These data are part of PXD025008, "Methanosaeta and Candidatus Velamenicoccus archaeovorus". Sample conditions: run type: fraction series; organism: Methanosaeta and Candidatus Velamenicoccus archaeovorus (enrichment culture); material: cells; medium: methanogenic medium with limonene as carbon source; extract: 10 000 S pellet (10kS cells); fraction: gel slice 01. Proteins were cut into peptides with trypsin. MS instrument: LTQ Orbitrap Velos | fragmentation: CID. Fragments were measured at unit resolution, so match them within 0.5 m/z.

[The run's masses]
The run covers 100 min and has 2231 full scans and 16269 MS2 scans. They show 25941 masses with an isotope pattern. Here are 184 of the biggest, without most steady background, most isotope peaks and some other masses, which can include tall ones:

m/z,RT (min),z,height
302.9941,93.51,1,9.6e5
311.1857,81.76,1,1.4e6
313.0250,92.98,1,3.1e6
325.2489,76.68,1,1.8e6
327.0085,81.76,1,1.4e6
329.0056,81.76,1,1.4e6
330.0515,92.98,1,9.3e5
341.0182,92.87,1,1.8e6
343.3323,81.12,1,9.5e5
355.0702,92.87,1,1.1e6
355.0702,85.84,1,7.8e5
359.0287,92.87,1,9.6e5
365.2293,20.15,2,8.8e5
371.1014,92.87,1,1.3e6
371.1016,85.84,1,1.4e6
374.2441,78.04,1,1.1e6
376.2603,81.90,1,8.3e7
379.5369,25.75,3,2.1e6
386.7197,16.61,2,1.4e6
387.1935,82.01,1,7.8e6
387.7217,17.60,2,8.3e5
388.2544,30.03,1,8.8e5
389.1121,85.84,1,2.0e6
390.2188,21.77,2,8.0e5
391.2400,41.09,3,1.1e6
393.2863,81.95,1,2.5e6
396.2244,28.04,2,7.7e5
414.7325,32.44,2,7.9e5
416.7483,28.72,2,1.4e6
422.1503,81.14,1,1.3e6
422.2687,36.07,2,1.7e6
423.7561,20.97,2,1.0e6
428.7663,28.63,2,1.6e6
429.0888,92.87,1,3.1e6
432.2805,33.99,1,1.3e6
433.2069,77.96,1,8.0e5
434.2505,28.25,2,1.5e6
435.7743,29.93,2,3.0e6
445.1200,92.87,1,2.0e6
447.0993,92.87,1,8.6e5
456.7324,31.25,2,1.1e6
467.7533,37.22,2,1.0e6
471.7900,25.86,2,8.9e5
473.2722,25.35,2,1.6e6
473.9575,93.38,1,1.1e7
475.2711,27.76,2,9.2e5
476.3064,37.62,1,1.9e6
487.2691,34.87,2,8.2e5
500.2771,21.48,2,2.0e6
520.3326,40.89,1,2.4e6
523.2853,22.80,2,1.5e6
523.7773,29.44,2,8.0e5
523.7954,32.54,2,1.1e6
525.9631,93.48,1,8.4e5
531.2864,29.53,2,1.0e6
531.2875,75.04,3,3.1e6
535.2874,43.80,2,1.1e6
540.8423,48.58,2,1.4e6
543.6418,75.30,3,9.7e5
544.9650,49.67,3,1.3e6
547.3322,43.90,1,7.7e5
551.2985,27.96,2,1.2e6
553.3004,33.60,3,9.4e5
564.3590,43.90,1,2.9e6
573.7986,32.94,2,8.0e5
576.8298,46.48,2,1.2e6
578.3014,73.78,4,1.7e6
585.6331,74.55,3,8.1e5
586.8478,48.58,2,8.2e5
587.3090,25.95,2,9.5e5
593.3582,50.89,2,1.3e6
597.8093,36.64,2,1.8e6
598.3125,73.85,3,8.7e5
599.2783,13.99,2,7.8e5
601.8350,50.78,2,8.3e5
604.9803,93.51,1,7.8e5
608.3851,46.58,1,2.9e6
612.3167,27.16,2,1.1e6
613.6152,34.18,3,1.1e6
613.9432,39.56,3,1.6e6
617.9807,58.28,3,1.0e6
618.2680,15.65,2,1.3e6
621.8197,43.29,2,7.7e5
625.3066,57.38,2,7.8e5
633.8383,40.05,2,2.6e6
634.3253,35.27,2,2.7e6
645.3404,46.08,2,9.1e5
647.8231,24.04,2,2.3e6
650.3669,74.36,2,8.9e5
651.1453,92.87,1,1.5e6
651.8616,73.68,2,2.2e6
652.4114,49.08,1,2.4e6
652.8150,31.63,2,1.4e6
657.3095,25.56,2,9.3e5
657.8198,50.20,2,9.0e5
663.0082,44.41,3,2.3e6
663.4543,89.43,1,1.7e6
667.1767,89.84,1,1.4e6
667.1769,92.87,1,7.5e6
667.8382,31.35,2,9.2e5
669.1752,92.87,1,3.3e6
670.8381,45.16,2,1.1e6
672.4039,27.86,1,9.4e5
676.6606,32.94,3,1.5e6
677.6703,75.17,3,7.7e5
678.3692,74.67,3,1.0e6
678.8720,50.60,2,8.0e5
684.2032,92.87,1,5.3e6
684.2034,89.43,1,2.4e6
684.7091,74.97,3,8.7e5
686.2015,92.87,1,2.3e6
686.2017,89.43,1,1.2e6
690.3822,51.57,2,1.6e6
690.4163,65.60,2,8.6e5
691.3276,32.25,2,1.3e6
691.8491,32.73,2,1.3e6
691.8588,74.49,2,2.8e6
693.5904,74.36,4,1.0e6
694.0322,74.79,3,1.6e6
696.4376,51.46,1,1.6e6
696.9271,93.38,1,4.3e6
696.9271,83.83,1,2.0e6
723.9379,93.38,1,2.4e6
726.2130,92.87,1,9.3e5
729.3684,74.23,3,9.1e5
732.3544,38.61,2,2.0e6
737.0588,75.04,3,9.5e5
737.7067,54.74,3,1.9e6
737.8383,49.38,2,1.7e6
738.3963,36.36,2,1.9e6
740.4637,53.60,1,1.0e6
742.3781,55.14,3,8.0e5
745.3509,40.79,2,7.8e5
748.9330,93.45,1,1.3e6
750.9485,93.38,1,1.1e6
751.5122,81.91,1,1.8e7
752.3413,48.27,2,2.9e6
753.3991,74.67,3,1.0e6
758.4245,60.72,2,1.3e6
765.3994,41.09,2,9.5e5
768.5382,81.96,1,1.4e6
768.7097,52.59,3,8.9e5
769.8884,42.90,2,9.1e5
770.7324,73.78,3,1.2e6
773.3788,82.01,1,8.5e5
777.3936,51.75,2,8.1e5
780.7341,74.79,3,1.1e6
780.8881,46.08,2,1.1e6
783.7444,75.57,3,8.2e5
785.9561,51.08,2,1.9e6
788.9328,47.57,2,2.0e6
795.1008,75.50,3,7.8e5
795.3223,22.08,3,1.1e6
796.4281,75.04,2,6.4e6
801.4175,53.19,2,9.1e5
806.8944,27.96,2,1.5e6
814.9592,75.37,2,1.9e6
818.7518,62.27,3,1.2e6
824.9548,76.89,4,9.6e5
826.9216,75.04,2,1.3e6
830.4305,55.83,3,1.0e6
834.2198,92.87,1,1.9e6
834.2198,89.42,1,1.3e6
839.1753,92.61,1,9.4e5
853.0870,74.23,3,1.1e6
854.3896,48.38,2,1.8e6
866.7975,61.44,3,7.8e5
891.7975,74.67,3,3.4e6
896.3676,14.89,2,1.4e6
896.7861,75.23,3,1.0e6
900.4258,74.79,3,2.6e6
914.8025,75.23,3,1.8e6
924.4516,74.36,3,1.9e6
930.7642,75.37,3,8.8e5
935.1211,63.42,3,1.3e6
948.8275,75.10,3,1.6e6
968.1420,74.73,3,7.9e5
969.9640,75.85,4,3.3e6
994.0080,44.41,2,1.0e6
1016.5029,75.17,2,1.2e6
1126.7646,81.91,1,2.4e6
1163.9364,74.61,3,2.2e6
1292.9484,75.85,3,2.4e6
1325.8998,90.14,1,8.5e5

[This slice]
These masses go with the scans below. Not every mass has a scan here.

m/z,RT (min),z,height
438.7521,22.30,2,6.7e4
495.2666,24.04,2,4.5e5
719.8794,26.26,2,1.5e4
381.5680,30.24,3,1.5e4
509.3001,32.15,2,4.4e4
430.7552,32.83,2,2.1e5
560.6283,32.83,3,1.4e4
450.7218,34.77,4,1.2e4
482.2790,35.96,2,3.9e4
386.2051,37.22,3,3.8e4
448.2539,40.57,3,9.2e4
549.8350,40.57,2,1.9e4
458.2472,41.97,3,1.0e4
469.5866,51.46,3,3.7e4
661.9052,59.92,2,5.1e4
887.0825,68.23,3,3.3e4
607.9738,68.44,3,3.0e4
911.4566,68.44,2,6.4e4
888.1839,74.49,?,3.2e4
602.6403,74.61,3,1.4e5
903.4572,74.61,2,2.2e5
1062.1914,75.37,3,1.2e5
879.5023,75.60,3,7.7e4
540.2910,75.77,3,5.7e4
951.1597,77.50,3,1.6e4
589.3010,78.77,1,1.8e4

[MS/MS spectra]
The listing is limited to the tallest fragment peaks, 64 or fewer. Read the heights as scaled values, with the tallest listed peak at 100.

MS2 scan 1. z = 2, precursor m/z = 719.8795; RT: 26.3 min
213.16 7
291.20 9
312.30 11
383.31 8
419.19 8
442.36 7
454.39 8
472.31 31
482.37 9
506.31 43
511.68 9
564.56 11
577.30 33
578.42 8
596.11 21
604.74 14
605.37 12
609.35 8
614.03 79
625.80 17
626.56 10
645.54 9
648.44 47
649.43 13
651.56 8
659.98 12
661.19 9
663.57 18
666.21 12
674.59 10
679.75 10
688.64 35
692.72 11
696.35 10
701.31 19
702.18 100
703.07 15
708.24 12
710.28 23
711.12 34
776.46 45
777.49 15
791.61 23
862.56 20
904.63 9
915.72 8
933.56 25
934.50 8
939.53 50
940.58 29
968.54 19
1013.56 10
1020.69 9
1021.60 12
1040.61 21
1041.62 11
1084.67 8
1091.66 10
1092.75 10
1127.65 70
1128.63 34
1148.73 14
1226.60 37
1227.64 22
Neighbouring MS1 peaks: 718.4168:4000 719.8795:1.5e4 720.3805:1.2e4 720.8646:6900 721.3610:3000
Assigned peaks:
| m/z | ion |
|---|---|
| 213.16 | b2 |
| 291.20 | y3 |
| 312.30 | b3 |
| 419.19 | y5 |
| 482.37 | b5-H2O |
| 506.31 | y6 |
| 564.56 | y12 2+ |
| 577.30 | y7 |
| 578.42 | y7 isotope |
| 614.03 | y13 2+ |
| 645.54 | b6-H2O |
| 648.44 | y8 |
| 649.43 | y8 isotope |
| 663.57 | b6 |
| 711.12 | precursor-H2O 2+ |
| 776.46 | y9 |
| 777.49 | y9 isotope |
| 791.61 | b7 |
| 862.56 | b8 |
| 915.72 | b9-H2O |
| 933.56 | b9 |
| 934.50 | b9 isotope |
| 939.53 | y10 |
| 940.58 | y10 isotope |
| 1020.69 | b10 |
| 1040.61 | y11 |
| 1041.62 | y11 isotope |
| 1127.65 | y12 |
| 1128.63 | y12 isotope |
| 1148.73 | b12 |
| 1226.60 | y13 |
| 1227.64 | y13 isotope |
Putative peptide: VIVSTYQAASGAGSK (confidence 99%)

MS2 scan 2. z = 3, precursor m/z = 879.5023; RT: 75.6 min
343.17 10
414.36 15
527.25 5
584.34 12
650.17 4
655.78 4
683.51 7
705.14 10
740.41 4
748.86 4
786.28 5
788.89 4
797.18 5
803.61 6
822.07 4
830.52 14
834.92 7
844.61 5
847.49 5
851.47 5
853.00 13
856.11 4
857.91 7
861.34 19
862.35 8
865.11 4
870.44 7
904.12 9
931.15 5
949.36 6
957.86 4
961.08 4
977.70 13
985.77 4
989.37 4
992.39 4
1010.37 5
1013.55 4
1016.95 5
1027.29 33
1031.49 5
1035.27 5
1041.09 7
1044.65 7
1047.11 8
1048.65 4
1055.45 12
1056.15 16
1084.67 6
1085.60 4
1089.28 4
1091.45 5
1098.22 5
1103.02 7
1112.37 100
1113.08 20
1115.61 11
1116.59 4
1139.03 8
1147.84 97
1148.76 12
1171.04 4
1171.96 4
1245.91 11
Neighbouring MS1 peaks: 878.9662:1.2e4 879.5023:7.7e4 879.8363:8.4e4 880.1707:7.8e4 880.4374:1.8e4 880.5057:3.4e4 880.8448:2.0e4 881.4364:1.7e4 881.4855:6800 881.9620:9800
Assigned peaks:
| m/z | ion |
|---|---|
| 343.17 | y3 |
| 414.36 | y4 |
| 527.25 | y5 |
| 584.34 | y6 |
| 683.51 | y7 |
| 705.14 | b13 2+ |
| 740.41 | b7 |
| 830.52 | y8 |
| 904.12 | b17 2+ |
| 977.70 | b18 2+ |
| 1027.29 | b19 2+ |
| 1041.09 | y20 2+ |
| 1044.65 | y10 |
| 1055.45 | b20 2+ |
| 1084.67 | b10 |
| 1085.60 | b10 isotope |
| 1112.37 | b21 2+ |
| 1115.61 | y11 |
| 1116.59 | y11 isotope |
| 1147.84 | b22 2+ |
| 1245.91 | b24 2+ |
Putative peptide: DVDILIASKEPQVIADVFVGLAPVK (confidence 99%)

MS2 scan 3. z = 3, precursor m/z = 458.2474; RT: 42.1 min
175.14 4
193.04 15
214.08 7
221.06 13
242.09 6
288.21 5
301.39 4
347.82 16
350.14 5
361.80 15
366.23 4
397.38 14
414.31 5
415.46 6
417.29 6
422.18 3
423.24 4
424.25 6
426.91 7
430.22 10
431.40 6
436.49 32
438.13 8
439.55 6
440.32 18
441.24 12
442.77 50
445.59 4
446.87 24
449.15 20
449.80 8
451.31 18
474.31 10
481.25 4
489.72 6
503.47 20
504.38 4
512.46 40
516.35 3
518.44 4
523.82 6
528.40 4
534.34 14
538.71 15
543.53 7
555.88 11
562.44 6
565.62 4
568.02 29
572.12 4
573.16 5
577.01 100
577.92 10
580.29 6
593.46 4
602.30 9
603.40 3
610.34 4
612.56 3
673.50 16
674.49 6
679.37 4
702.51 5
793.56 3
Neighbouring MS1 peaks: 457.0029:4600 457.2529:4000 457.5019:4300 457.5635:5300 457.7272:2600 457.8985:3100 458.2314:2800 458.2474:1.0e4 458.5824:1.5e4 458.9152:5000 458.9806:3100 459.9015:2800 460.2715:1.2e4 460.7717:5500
Assigned peaks:
| m/z | ion |
|---|---|
| 193.04 | a2 |
| 221.06 | b2 |
| 347.82 | y6 2+ |
| 350.14 | b3 |
| 397.38 | y7 2+ |
| 430.22 | b8-H2O 2+ |
| 446.87 | y8 2+ |
| 481.25 | b4 |
| 503.47 | y9-H2O 2+ |
| 512.46 | y9 2+ |
| 568.02 | y10-H2O 2+ |
| 577.01 | y10 2+ |
| 580.29 | b5 |
| 593.46 | y5 |
| 679.37 | b6 |
| 793.56 | y7 |
Putative peptide: GYEMVVTPHVLK (confidence 99%)

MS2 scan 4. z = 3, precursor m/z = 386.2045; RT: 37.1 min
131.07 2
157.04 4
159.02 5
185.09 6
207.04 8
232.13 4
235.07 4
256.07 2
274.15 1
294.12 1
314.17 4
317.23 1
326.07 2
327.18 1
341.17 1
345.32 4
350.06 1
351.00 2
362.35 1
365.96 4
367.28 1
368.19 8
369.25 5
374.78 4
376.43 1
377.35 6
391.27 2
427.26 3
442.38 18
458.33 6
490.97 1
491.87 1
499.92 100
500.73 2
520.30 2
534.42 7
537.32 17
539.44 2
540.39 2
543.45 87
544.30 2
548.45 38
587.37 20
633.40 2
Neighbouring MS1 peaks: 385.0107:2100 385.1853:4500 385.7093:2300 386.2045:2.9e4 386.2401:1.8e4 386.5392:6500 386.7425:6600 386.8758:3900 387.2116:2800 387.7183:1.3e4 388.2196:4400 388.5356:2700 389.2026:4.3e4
Assigned peaks:
| m/z | ion |
|---|---|
| 131.07 | a2 |
| 159.02 | b2 |
| 442.38 | y7 2+ |
| 499.92 | y8 2+ |
| 543.45 | y9 2+ |
Putative peptide: ASDIHIEPFK (confidence 99%)

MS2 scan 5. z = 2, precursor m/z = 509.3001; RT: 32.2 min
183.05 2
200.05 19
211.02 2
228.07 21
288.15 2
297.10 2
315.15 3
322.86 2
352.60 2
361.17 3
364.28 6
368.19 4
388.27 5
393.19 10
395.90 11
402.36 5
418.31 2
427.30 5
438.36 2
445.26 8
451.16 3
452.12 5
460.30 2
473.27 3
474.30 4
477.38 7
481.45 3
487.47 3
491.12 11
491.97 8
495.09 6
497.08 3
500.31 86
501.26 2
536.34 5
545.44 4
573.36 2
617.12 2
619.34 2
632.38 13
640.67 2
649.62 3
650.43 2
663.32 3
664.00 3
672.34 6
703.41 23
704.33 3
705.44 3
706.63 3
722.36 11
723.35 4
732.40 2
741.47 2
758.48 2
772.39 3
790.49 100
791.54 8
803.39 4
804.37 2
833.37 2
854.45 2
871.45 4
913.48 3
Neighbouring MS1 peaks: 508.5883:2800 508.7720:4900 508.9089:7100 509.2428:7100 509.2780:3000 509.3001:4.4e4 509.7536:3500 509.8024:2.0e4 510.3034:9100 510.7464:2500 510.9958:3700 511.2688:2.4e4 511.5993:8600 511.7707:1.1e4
Assigned peaks:
| m/z | ion |
|---|---|
| 200.05 | a2 |
| 211.02 | b2-NH3 |
| 228.07 | b2 |
| 297.10 | b3-H2O |
| 315.15 | b3 |
| 368.19 | b4-H2O |
| 395.90 | y8 2+ |
| 445.26 | a5 |
| 473.27 | b5 |
| 474.30 | y4 |
| 500.31 | precursor-H2O 2+ |
| 545.44 | y5 |
| 632.38 | y6 |
| 703.41 | y7 |
| 704.33 | y7 isotope |
| 758.48 | b8 |
| 772.39 | y8-H2O |
| 790.49 | y8 |
| 791.54 | y8 isotope |
| 854.45 | b9-NH3 |
| 871.45 | b9 |
Putative peptide: NLSASATLIK (confidence 99%)

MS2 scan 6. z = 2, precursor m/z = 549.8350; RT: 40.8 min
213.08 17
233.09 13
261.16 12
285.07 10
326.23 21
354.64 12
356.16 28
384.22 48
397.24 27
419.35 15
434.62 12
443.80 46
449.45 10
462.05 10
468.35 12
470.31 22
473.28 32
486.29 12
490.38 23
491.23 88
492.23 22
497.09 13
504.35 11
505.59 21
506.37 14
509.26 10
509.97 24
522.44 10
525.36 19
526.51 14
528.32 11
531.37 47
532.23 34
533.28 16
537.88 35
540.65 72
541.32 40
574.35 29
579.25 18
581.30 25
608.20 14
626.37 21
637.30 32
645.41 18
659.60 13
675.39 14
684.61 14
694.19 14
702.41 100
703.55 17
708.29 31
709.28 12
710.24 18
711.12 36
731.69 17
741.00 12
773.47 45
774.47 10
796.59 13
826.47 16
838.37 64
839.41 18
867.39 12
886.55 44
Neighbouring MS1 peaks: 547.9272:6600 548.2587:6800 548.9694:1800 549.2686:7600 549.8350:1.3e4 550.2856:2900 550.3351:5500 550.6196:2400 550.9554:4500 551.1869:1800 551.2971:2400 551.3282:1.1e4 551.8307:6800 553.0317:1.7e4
Assigned peaks:
| m/z | ion |
|---|---|
| 213.08 | b2 |
| 326.23 | b3 |
| 397.24 | b4 |
| 443.80 | y10 2+ |
| 473.28 | y5 |
| 525.36 | b6 |
| 540.65 | precursor-H2O 2+ |
| 574.35 | y6 |
| 626.37 | b7 |
| 645.41 | y7 |
| 702.41 | y8 |
| 703.55 | y8 isotope |
| 773.47 | y9 |
| 774.47 | y9 isotope |
| 796.59 | b9 |
| 886.55 | y10 |
Putative peptide: VLLAGATGLAGR (confidence 99%)

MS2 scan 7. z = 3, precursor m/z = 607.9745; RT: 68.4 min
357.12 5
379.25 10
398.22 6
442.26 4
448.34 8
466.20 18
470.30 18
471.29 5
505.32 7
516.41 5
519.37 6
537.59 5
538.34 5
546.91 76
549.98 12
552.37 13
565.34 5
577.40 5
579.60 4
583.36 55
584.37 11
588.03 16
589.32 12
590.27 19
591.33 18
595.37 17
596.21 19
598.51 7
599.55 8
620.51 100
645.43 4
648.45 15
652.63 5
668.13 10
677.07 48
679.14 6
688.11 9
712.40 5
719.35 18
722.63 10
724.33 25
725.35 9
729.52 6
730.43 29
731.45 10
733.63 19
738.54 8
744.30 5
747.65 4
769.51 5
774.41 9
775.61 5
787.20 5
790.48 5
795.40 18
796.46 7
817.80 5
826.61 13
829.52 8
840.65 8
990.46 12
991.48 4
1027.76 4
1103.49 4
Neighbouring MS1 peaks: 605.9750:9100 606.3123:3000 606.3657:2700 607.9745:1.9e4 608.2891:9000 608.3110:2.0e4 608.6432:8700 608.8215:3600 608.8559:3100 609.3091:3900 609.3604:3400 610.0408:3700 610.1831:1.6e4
Assigned peaks:
| m/z | ion |
|---|---|
| 357.12 | b4 |
| 379.25 | y3 |
| 398.22 | y7 2+ |
| 442.26 | a5 |
| 466.20 | y4 |
| 470.30 | b5 |
| 471.29 | b5 isotope |
| 505.32 | b10-H2O 2+ |
| 546.91 | y10 2+ |
| 549.98 | b11 2+ |
| 565.34 | b6-H2O |
| 577.40 | y5-H2O |
| 583.36 | b6 |
| 584.37 | b6 isotope |
| 595.37 | y5 |
| 620.51 | y11 2+ |
| 677.07 | y12 2+ |
| 712.40 | b7-H2O |
| 722.63 | b14 2+ |
| 724.33 | y6 |
| 725.35 | y6 isotope |
| 730.43 | b7 |
| 731.45 | b7 isotope |
| 733.63 | y13 2+ |
| 795.40 | y7 |
| 796.46 | y7 isotope |
| 826.61 | y15 2+ |
Putative peptide: GLDALIM[Oxidation]PSIAEESFGR (confidence 99%)

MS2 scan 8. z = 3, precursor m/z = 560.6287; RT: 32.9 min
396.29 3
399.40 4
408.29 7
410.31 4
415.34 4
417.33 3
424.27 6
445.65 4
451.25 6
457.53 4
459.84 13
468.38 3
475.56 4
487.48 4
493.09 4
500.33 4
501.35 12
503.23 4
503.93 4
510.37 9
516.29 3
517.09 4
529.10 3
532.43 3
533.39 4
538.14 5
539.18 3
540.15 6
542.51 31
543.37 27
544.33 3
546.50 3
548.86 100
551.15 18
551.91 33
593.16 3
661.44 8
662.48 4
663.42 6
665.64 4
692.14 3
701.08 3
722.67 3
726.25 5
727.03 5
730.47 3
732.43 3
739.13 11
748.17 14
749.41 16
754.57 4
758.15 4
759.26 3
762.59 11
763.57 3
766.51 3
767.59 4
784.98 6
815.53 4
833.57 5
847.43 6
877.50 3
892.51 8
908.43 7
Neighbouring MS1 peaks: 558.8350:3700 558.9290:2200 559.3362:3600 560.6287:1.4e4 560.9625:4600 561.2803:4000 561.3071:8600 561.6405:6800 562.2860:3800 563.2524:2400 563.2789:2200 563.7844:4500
Assigned peaks:
| m/z | ion |
|---|---|
| 459.84 | b9 2+ |
| 501.35 | b10-H2O 2+ or y11-H2O 2+ |
| 510.37 | y11 2+ or b10 2+ |
| 551.91 | b11-H2O 2+ |
| 661.44 | y7 or b6 |
| 739.13 | y15-H2O 2+ |
| 748.17 | y15 2+ |
| 762.59 | y8 |
| 763.57 | y8 isotope |
| 833.57 | y9 |
| 847.43 | b8 |
Putative peptide: NAFRN[Deamidated]GSVATTGTALAK (confidence 75%); else N[Deamidated]AFRNGSVATTGTALAK (confidence 15%)
Localization is not certain.

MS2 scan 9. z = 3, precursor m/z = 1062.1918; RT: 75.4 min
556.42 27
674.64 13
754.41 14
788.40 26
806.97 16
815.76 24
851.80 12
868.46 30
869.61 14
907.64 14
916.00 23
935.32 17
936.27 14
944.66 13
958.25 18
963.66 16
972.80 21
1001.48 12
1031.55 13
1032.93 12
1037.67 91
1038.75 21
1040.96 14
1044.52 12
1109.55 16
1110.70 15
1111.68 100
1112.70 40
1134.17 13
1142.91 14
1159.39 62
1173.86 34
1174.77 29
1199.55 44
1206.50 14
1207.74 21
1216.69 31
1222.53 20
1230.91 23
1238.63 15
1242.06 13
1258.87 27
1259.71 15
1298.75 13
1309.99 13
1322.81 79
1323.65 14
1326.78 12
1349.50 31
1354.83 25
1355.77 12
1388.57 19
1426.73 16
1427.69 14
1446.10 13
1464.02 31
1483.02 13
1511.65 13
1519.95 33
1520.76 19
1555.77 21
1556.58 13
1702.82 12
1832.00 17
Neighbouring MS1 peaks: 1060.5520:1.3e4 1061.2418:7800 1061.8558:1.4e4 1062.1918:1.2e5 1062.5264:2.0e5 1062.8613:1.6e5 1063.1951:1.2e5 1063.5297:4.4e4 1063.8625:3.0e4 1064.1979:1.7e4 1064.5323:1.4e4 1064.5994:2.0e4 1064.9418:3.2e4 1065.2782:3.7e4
Assigned peaks:
| m/z | ion |
|---|---|
| 556.42 | y9 2+ |
| 754.41 | b6 |
| 788.40 | y6 |
| 815.76 | y14 2+ |
| 851.80 | b14 2+ |
| 868.46 | b7 |
| 869.61 | b7 isotope |
| 916.00 | b15 2+ |
| 944.66 | b16 2+ |
| 1037.67 | b18 2+ |
| 1111.68 | y9 |
| 1112.70 | y9 isotope |
| 1142.91 | b20 2+ |
| 1159.39 | y20 2+ |
| 1199.55 | b10 |
| 1349.50 | b23 2+ |
| 1354.83 | y12 |
| 1355.77 | y12 isotope |
| 1388.57 | y24 2+ |
| 1426.73 | b12 |
| 1427.69 | b12 isotope |
| 1519.95 | b26 2+ |
| 1555.77 | b13 |
| 1556.58 | b13 isotope |
| 1702.82 | b14 |
Putative peptide: YVFDTQNPYANIEFQGGEPLLNWDIIK (confidence 99%)

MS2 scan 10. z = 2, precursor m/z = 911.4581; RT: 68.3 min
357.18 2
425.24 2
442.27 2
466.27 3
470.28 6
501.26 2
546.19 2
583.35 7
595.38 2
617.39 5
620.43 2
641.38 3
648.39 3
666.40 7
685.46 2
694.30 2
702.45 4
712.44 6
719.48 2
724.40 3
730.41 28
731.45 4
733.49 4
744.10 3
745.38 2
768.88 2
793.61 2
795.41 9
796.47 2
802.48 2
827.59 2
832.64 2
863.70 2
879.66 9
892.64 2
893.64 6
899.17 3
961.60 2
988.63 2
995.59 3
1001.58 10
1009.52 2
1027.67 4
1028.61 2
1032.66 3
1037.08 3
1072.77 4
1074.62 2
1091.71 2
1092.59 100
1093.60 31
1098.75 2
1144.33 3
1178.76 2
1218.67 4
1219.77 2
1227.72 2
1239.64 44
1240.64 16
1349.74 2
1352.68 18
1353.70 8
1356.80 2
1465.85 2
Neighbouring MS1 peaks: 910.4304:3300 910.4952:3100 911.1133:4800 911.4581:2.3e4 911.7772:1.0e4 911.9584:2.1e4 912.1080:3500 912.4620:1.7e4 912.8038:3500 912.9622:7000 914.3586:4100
The same neutral mass as scan 7, in a different charge state and at about the same time. Shared peaks include scan 7's b5, b6, b7, y4, y6, y7, y11 2+ and y13 2+.
Assigned peaks:
| m/z | ion |
|---|---|
| 466.27 | y4 |
| 470.28 | b5 |
| 583.35 | b6 |
| 620.43 | y11 2+ |
| 702.45 | a7 |
| 712.44 | b7-H2O |
| 724.40 | y6 |
| 730.41 | b7 |
| 731.45 | b7 isotope |
| 733.49 | y13 2+ |
| 795.41 | y7 |
| 796.47 | y7 isotope |
| 995.59 | y9 |
| 1027.67 | b10 |
| 1028.61 | b10 isotope |
| 1092.59 | y10 |
| 1093.60 | y10 isotope |
| 1239.64 | y11 |
| 1240.64 | y11 isotope |
| 1352.68 | y12 |
| 1353.70 | y12 isotope |
| 1465.85 | y13 |
Putative peptide: GLDALIM[Oxidation]PSIAEESFGR (confidence 99%)

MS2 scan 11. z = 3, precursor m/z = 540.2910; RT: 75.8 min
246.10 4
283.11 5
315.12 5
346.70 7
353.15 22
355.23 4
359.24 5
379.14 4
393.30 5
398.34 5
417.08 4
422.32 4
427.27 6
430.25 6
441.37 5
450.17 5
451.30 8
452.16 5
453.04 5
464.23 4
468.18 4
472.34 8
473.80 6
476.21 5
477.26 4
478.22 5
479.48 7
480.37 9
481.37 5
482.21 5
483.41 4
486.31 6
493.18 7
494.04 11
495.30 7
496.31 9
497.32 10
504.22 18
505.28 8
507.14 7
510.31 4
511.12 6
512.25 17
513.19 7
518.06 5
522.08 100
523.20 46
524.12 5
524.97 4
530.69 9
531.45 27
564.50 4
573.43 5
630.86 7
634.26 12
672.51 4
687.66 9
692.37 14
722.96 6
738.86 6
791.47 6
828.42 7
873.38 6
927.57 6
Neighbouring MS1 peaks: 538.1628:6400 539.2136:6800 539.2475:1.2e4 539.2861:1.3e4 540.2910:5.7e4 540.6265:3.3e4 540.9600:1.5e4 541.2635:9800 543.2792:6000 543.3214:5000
Assigned peaks:
| m/z | ion |
|---|---|
| 246.10 | y2 |
| 359.24 | y3 |
| 398.34 | b5 |
| 430.25 | y4 |
| 497.32 | b6 or y9 2+ |
| 687.66 | b14 2+ |
| 692.37 | y6 |
| 791.47 | y7 |
| 828.42 | b9 |
| 927.57 | b10 |
Putative peptide: AALAAVEMAVFDALAR (confidence 90%)

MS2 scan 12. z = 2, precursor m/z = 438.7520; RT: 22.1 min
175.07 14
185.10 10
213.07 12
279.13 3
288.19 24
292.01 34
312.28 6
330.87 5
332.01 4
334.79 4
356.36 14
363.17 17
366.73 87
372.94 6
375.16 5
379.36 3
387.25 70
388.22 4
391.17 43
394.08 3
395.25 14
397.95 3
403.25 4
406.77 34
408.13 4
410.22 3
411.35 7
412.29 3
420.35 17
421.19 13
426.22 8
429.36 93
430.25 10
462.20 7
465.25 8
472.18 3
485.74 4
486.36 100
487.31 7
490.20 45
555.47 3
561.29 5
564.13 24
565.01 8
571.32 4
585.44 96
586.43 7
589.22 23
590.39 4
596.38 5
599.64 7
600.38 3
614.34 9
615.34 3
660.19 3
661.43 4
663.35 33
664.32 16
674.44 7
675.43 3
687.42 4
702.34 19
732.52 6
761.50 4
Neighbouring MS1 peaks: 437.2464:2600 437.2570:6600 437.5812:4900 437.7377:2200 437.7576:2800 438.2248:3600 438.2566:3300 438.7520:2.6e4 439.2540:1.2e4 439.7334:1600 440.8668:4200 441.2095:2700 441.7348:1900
Assigned peaks:
| m/z | ion |
|---|---|
| 175.07 | y1 |
| 288.19 | y2 |
| 292.01 | b3 |
| 363.17 | a4 |
| 366.73 | y6 2+ |
| 387.25 | y3 |
| 388.22 | y3 isotope |
| 391.17 | b4 |
| 395.25 | y7 2+ |
| 462.20 | a5 |
| 472.18 | b5-H2O |
| 486.36 | y4 |
| 487.31 | y4 isotope |
| 490.20 | b5 |
| 561.29 | a6 |
| 571.32 | b6-H2O |
| 585.44 | y5 |
| 586.43 | y5 isotope |
| 589.22 | b6 |
| 590.39 | b6 isotope |
| 702.34 | b7 |
| 732.52 | y6 |
Putative peptide: SGM[Oxidation]VVVIR (confidence 99%)

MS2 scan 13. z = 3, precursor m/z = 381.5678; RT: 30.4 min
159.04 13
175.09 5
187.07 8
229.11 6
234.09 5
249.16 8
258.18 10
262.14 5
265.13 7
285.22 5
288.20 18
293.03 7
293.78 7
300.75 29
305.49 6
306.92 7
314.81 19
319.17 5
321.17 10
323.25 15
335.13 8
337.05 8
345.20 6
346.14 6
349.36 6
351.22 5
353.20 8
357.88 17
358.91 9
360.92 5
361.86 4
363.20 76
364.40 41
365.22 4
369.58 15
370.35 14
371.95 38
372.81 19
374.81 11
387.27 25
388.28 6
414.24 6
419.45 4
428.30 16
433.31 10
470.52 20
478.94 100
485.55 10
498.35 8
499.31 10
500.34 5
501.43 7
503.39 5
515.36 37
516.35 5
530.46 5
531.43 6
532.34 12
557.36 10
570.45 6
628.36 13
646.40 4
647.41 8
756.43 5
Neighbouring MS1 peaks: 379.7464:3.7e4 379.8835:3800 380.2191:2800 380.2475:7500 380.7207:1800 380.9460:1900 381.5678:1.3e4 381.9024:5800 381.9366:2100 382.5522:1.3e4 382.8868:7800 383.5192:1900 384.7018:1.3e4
Assigned peaks:
| m/z | ion |
|---|---|
| 159.04 | a2 |
| 175.09 | y1 |
| 187.07 | b2 |
| 258.18 | y4 2+ |
| 288.20 | y2 |
| 293.78 | y5 2+ |
| 314.81 | b6 2+ |
| 387.27 | y3 |
| 388.28 | y3 isotope |
| 428.30 | b8 2+ |
| 478.94 | y8 2+ |
| 498.35 | y4-NH3 |
| 515.36 | y4 |
| 516.35 | y4 isotope |
| 557.36 | b5 |
| 628.36 | b6 |
| 756.43 | b7 |
Putative peptide: SVKEIAQVIR (confidence 99%)

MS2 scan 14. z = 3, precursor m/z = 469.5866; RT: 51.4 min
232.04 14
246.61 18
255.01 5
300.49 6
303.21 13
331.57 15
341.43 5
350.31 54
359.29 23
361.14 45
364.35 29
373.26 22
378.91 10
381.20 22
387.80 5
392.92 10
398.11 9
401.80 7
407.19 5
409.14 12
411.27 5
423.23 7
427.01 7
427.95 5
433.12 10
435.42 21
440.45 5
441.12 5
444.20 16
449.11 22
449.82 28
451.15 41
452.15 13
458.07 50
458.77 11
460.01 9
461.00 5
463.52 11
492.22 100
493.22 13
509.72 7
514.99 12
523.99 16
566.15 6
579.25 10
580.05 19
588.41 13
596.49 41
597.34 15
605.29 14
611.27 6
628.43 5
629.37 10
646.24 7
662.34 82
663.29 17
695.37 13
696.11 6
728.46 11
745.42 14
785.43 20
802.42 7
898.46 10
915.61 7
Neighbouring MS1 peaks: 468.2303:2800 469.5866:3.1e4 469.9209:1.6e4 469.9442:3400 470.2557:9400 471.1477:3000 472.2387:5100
Assigned peaks:
| m/z | ion |
|---|---|
| 232.04 | y2 |
| 246.61 | y4 2+ |
| 303.21 | y5 2+ |
| 331.57 | y6 2+ |
| 361.14 | y3 |
| 364.35 | b6-H2O 2+ |
| 373.26 | b6 2+ |
| 381.20 | y7 2+ |
| 401.80 | b7 2+ |
| 458.07 | b8 2+ |
| 463.52 | precursor-H2O 3+ |
| 492.22 | y4 |
| 493.22 | y4 isotope |
| 514.99 | b9-H2O 2+ |
| 523.99 | b9 2+ |
| 579.25 | b10-H2O 2+ |
| 588.41 | b10 2+ |
| 605.29 | y5 |
| 628.43 | b5-H2O |
| 629.37 | b5-NH3 |
| 646.24 | b5 |
| 662.34 | y6 |
| 663.29 | y6 isotope |
| 745.42 | b6 |
| 802.42 | b7 |
| 915.61 | b8 |
Putative peptide: QFKEIVGLMEGR (confidence 99%)

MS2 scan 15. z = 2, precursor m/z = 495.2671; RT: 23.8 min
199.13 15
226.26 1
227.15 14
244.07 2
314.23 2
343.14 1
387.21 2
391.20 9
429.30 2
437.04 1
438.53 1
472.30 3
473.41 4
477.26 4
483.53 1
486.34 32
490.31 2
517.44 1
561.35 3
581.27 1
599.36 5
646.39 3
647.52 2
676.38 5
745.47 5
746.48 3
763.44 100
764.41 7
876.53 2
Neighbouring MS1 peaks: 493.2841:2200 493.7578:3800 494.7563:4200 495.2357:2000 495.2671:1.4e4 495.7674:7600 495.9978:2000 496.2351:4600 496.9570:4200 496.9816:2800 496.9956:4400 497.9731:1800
Assigned peaks:
| m/z | ion |
|---|---|
| 199.13 | a2 |
| 227.15 | b2 |
| 314.23 | b3 |
| 391.20 | y3 |
| 429.30 | b4 |
| 473.41 | y4-NH3 |
| 486.34 | precursor-H2O 2+ |
| 490.31 | y4 |
| 561.35 | y5 |
| 599.36 | b6 |
| 676.38 | y6 |
| 745.47 | y7-H2O |
| 746.48 | y7-H2O isotope |
| 763.44 | y7 |
| 764.41 | y7 isotope |
| 876.53 | y8 |
Putative peptide: IISDAVSER (confidence 99%)

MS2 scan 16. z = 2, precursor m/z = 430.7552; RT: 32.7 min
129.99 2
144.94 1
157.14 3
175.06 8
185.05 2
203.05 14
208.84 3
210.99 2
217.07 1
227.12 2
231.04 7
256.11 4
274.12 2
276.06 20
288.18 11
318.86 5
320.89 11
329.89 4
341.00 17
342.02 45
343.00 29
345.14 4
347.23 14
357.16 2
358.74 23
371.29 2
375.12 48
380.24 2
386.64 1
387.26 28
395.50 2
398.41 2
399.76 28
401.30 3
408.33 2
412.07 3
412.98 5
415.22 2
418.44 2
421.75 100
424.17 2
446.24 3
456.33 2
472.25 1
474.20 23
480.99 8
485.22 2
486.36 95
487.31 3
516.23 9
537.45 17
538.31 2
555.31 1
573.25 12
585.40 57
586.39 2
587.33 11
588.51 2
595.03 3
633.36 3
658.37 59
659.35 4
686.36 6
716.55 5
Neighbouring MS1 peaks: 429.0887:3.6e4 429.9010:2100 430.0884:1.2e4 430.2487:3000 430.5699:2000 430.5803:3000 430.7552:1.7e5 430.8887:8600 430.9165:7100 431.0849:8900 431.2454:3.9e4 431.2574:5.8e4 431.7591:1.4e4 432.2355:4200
Against scan 12, this peptide measures about 15.99 Da lighter. Shared peaks include scan 12's y1, y2, y3, y4 and y5. Moved by the same mass: that scan's b3 to 276.06, b4 to 375.12, b5 to 474.20, b6 to 573.25, b7 to 686.36.
Assigned peaks:
| m/z | ion |
|---|---|
| 157.14 | y1-H2O |
| 175.06 | y1 |
| 276.06 | b3 |
| 288.18 | y2 |
| 358.74 | y6 2+ |
| 375.12 | b4 |
| 387.26 | y3 |
| 421.75 | precursor-H2O 2+ |
| 446.24 | a5 |
| 474.20 | b5 |
| 486.36 | y4 |
| 487.31 | y4 isotope |
| 573.25 | b6 |
| 585.40 | y5 |
| 586.39 | y5 isotope |
| 686.36 | b7 |
| 716.55 | y6 |
Putative peptide: SGMVVVIR (confidence 99%)

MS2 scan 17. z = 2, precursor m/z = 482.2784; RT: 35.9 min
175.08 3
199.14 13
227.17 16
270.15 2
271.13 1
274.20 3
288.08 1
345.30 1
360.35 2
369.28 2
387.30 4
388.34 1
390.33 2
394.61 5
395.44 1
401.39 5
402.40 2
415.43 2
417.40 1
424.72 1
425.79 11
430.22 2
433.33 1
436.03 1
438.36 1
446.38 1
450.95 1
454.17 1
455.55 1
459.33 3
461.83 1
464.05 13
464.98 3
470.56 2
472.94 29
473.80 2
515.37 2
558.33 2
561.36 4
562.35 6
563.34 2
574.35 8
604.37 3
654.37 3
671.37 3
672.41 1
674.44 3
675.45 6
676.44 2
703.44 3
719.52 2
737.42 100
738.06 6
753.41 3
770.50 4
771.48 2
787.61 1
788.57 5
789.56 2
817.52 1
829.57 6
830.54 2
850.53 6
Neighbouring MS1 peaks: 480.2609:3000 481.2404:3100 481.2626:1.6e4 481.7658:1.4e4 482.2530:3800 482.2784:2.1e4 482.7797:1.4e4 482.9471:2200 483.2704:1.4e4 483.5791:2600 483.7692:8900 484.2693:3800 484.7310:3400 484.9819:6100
Assigned peaks:
| m/z | ion |
|---|---|
| 199.14 | a2 |
| 227.17 | b2 |
| 360.35 | y3 |
| 369.28 | y6 2+ |
| 425.79 | y7 2+ |
| 459.33 | y4 |
| 574.35 | y5 |
| 604.37 | b5 |
| 675.45 | a6 |
| 703.44 | b6 |
| 737.42 | y6 |
| 850.53 | y7 |
Putative peptide: ILYDVVNK (confidence 99%)

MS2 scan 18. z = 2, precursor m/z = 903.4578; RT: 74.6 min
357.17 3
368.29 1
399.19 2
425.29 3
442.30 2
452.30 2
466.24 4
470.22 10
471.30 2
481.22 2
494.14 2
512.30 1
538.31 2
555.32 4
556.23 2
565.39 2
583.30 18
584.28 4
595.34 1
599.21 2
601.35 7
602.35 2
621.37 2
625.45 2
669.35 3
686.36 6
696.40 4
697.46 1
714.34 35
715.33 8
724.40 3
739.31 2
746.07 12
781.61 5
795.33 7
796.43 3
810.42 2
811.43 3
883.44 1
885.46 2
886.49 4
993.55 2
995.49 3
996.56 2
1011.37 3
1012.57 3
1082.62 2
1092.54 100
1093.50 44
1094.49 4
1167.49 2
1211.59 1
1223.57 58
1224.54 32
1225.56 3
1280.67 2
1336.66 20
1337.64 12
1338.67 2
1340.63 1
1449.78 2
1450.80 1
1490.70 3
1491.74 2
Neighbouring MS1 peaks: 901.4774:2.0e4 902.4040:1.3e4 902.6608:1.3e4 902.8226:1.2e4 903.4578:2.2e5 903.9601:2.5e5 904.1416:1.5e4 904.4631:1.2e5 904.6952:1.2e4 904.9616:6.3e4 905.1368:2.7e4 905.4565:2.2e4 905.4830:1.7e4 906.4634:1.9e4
Relative to scan 10, the neutral mass is about 16.00 Da lighter. Shared peaks include that scan's b5, b6, y4, y6, y7, y9 and y10. Shifted by that mass: scan 10's b7 to 714.34, y11 to 1223.57, y12 to 1336.66.
Assigned peaks:
| m/z | ion |
|---|---|
| 357.17 | b4 |
| 442.30 | a5 |
| 466.24 | y4 |
| 470.22 | b5 |
| 471.30 | b5 isotope |
| 555.32 | a6 |
| 583.30 | b6 |
| 584.28 | b6 isotope |
| 686.36 | a7 |
| 696.40 | b7-H2O |
| 697.46 | b7-H2O isotope |
| 714.34 | b7 |
| 715.33 | b7 isotope |
| 724.40 | y6 |
| 795.33 | y7 |
| 796.43 | y7 isotope |
| 811.43 | b8 |
| 993.55 | b10-H2O |
| 995.49 | y9 |
| 996.56 | y9 isotope |
| 1082.62 | b11 |
| 1092.54 | y10 |
| 1093.50 | y10 isotope |
| 1211.59 | b12 |
| 1223.57 | y11 |
| 1224.54 | y11 isotope |
| 1336.66 | y12 |
| 1337.64 | y12 isotope |
| 1340.63 | b13 |
Putative peptide: GLDALIMPSIAEESFGR (confidence 99%)

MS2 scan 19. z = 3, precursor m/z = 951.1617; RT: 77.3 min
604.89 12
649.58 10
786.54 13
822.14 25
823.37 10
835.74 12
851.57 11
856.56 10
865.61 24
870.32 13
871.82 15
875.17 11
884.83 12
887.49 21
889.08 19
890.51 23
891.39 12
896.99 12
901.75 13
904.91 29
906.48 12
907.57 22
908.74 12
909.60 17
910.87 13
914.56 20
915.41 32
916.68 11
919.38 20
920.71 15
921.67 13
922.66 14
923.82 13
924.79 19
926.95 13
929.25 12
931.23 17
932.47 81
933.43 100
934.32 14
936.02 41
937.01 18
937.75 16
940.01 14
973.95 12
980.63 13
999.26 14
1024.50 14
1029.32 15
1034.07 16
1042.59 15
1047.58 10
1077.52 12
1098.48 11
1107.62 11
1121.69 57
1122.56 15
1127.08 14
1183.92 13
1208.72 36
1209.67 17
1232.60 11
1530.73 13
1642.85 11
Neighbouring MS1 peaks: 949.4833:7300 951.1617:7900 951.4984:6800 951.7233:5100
Assigned peaks: -
Putative peptide: unassigned

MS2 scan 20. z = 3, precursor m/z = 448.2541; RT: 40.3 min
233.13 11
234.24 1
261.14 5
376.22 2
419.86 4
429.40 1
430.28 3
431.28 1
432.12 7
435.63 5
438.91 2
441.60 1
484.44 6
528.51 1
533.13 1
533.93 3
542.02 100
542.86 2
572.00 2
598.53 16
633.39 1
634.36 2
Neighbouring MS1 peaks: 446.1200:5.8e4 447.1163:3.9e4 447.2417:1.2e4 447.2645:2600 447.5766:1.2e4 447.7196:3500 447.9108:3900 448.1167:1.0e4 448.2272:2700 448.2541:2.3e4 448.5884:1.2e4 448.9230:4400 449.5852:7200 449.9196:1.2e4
Assigned peaks:
| m/z | ion |
|---|---|
| 233.13 | a2 |
| 261.14 | b2 |
| 419.86 | y7 2+ |
| 484.44 | y8 2+ |
| 542.02 | y9 2+ |
| 598.53 | y10 2+ |
Putative peptide: FLDESPRPILR (confidence 95%)

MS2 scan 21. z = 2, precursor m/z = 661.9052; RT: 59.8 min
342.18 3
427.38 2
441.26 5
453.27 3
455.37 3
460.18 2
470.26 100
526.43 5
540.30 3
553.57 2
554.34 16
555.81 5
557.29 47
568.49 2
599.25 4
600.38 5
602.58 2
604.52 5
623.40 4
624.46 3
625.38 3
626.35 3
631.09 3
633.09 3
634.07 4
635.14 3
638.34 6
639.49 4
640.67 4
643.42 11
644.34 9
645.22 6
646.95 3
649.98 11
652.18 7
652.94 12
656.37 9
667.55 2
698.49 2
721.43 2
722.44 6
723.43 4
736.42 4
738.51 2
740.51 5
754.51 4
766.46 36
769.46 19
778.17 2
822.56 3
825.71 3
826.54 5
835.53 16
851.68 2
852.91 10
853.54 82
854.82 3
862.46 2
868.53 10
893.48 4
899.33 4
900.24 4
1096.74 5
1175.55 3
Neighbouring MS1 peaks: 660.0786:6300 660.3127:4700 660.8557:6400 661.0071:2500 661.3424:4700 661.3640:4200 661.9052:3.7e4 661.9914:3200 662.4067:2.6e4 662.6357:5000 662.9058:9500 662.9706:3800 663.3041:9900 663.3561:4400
Assigned peaks:
| m/z | ion |
|---|---|
| 342.18 | b3 |
| 427.38 | a4 |
| 453.27 | y4-NH3 |
| 455.37 | b4 |
| 470.26 | y4 |
| 526.43 | a5 |
| 554.34 | b5 |
| 557.29 | y5 |
| 638.34 | y6-H2O |
| 652.94 | precursor-H2O 2+ |
| 656.37 | y6 |
| 667.55 | b6 |
| 738.51 | a7 |
| 766.46 | b7 |
| 769.46 | y7 |
| 835.53 | b8-H2O |
| 853.54 | b8 |
| 868.53 | y8 |
Putative peptide: LIDIVLVSPPTR (confidence 99%)

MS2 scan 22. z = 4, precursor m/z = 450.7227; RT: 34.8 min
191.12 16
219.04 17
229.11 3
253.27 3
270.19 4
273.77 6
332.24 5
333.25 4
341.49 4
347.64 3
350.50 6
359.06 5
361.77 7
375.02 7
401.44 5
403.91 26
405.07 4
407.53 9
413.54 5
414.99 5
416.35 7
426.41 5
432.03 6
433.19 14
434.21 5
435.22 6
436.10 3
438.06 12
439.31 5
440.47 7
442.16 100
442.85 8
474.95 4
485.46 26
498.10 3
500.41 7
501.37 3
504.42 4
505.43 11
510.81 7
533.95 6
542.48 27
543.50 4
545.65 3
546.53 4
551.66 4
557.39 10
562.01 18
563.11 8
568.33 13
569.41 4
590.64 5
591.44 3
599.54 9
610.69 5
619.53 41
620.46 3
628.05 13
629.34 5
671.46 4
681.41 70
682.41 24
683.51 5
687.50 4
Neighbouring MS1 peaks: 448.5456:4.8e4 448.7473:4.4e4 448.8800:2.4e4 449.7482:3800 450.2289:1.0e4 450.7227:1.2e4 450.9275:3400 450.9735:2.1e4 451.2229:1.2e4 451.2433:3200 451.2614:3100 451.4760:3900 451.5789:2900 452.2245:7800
Assigned peaks:
| m/z | ion |
|---|---|
| 270.19 | b2 |
| 403.91 | y6 2+ |
| 485.46 | y7 2+ |
| 542.48 | y8 2+ |
| 599.54 | y9 2+ |
| 628.05 | y10 2+ |
Putative peptide: IRFEGNNYSEEWKK (confidence 98%)

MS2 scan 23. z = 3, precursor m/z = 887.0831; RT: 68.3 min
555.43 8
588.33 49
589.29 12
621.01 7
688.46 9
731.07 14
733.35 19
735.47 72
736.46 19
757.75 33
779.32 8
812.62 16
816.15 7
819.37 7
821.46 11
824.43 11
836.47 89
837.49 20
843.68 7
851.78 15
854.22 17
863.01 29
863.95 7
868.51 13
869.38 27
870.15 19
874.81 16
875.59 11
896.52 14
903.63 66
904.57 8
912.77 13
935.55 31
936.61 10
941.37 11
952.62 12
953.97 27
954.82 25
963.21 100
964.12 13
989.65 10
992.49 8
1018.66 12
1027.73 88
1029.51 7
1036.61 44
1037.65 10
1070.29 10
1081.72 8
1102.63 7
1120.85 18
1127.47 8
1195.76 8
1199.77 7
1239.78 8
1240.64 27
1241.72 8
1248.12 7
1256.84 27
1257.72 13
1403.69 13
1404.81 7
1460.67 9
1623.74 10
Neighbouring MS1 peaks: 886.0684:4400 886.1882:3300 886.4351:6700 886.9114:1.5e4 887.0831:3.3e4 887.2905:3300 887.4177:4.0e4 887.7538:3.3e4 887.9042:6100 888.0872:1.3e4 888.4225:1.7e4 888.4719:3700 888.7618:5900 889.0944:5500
Assigned peaks:
| m/z | ion |
|---|---|
| 588.33 | y5 |
| 589.29 | y5 isotope |
| 621.01 | b12 2+ |
| 731.07 | b14 2+ |
| 733.35 | b7 |
| 735.47 | y6 |
| 736.46 | y6 isotope |
| 812.62 | b15 2+ |
| 819.37 | y7-NH3 |
| 836.47 | y7 |
| 837.49 | y7 isotope |
| 863.01 | b16 2+ |
| 896.52 | b8 |
| 903.63 | b17-H2O 2+ |
| 912.77 | b17 2+ |
| 935.55 | y8 |
| 936.61 | y8 isotope |
| 953.97 | b18-H2O 2+ |
| 963.21 | b18 2+ |
| 1018.66 | y9-H2O |
| 1027.73 | b19-H2O 2+ |
| 1036.61 | y9 |
| 1037.65 | y9 isotope |
| 1120.85 | b21 2+ |
| 1127.47 | b11 |
| 1199.77 | y10 |
| 1240.64 | b12 |
| 1241.72 | b12 isotope |
| 1248.12 | b23-H2O 2+ |
| 1256.84 | y11 |
| 1257.72 | y11 isotope |
| 1403.69 | b13 |
| 1404.81 | b13 isotope |
| 1460.67 | b14 |
| 1623.74 | b15 |
Putative peptide: VAANM[Oxidation]TEYSSGLYGYTVTFPASWK (confidence 99%)

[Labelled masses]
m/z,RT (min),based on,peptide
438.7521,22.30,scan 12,SGM[Oxidation]VVVIR
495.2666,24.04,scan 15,IISDAVSER
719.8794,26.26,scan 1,VIVSTYQAASGAGSK
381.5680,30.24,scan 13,SVKEIAQVIR
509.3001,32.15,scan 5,NLSASATLIK
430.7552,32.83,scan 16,SGMVVVIR
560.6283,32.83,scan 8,NAFRN[Deamidated]GSVATTGTALAK (site uncertain)
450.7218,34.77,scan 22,IRFEGNNYSEEWKK
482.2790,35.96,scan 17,ILYDVVNK
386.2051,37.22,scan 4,ASDIHIEPFK
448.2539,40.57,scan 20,FLDESPRPILR
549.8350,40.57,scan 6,VLLAGATGLAGR
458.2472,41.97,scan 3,GYEMVVTPHVLK
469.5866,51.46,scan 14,QFKEIVGLMEGR
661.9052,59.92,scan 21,LIDIVLVSPPTR
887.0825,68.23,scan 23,VAANM[Oxidation]TEYSSGLYGYTVTFPASWK
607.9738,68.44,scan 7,GLDALIM[Oxidation]PSIAEESFGR
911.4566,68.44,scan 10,GLDALIM[Oxidation]PSIAEESFGR
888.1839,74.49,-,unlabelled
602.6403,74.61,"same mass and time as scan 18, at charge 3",GLDALIMPSIAEESFGR
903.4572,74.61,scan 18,GLDALIMPSIAEESFGR
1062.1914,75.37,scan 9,YVFDTQNPYANIEFQGGEPLLNWDIIK
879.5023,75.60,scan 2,DVDILIASKEPQVIADVFVGLAPVK
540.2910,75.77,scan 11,AALAAVEMAVFDALAR
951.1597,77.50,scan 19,unlabelled
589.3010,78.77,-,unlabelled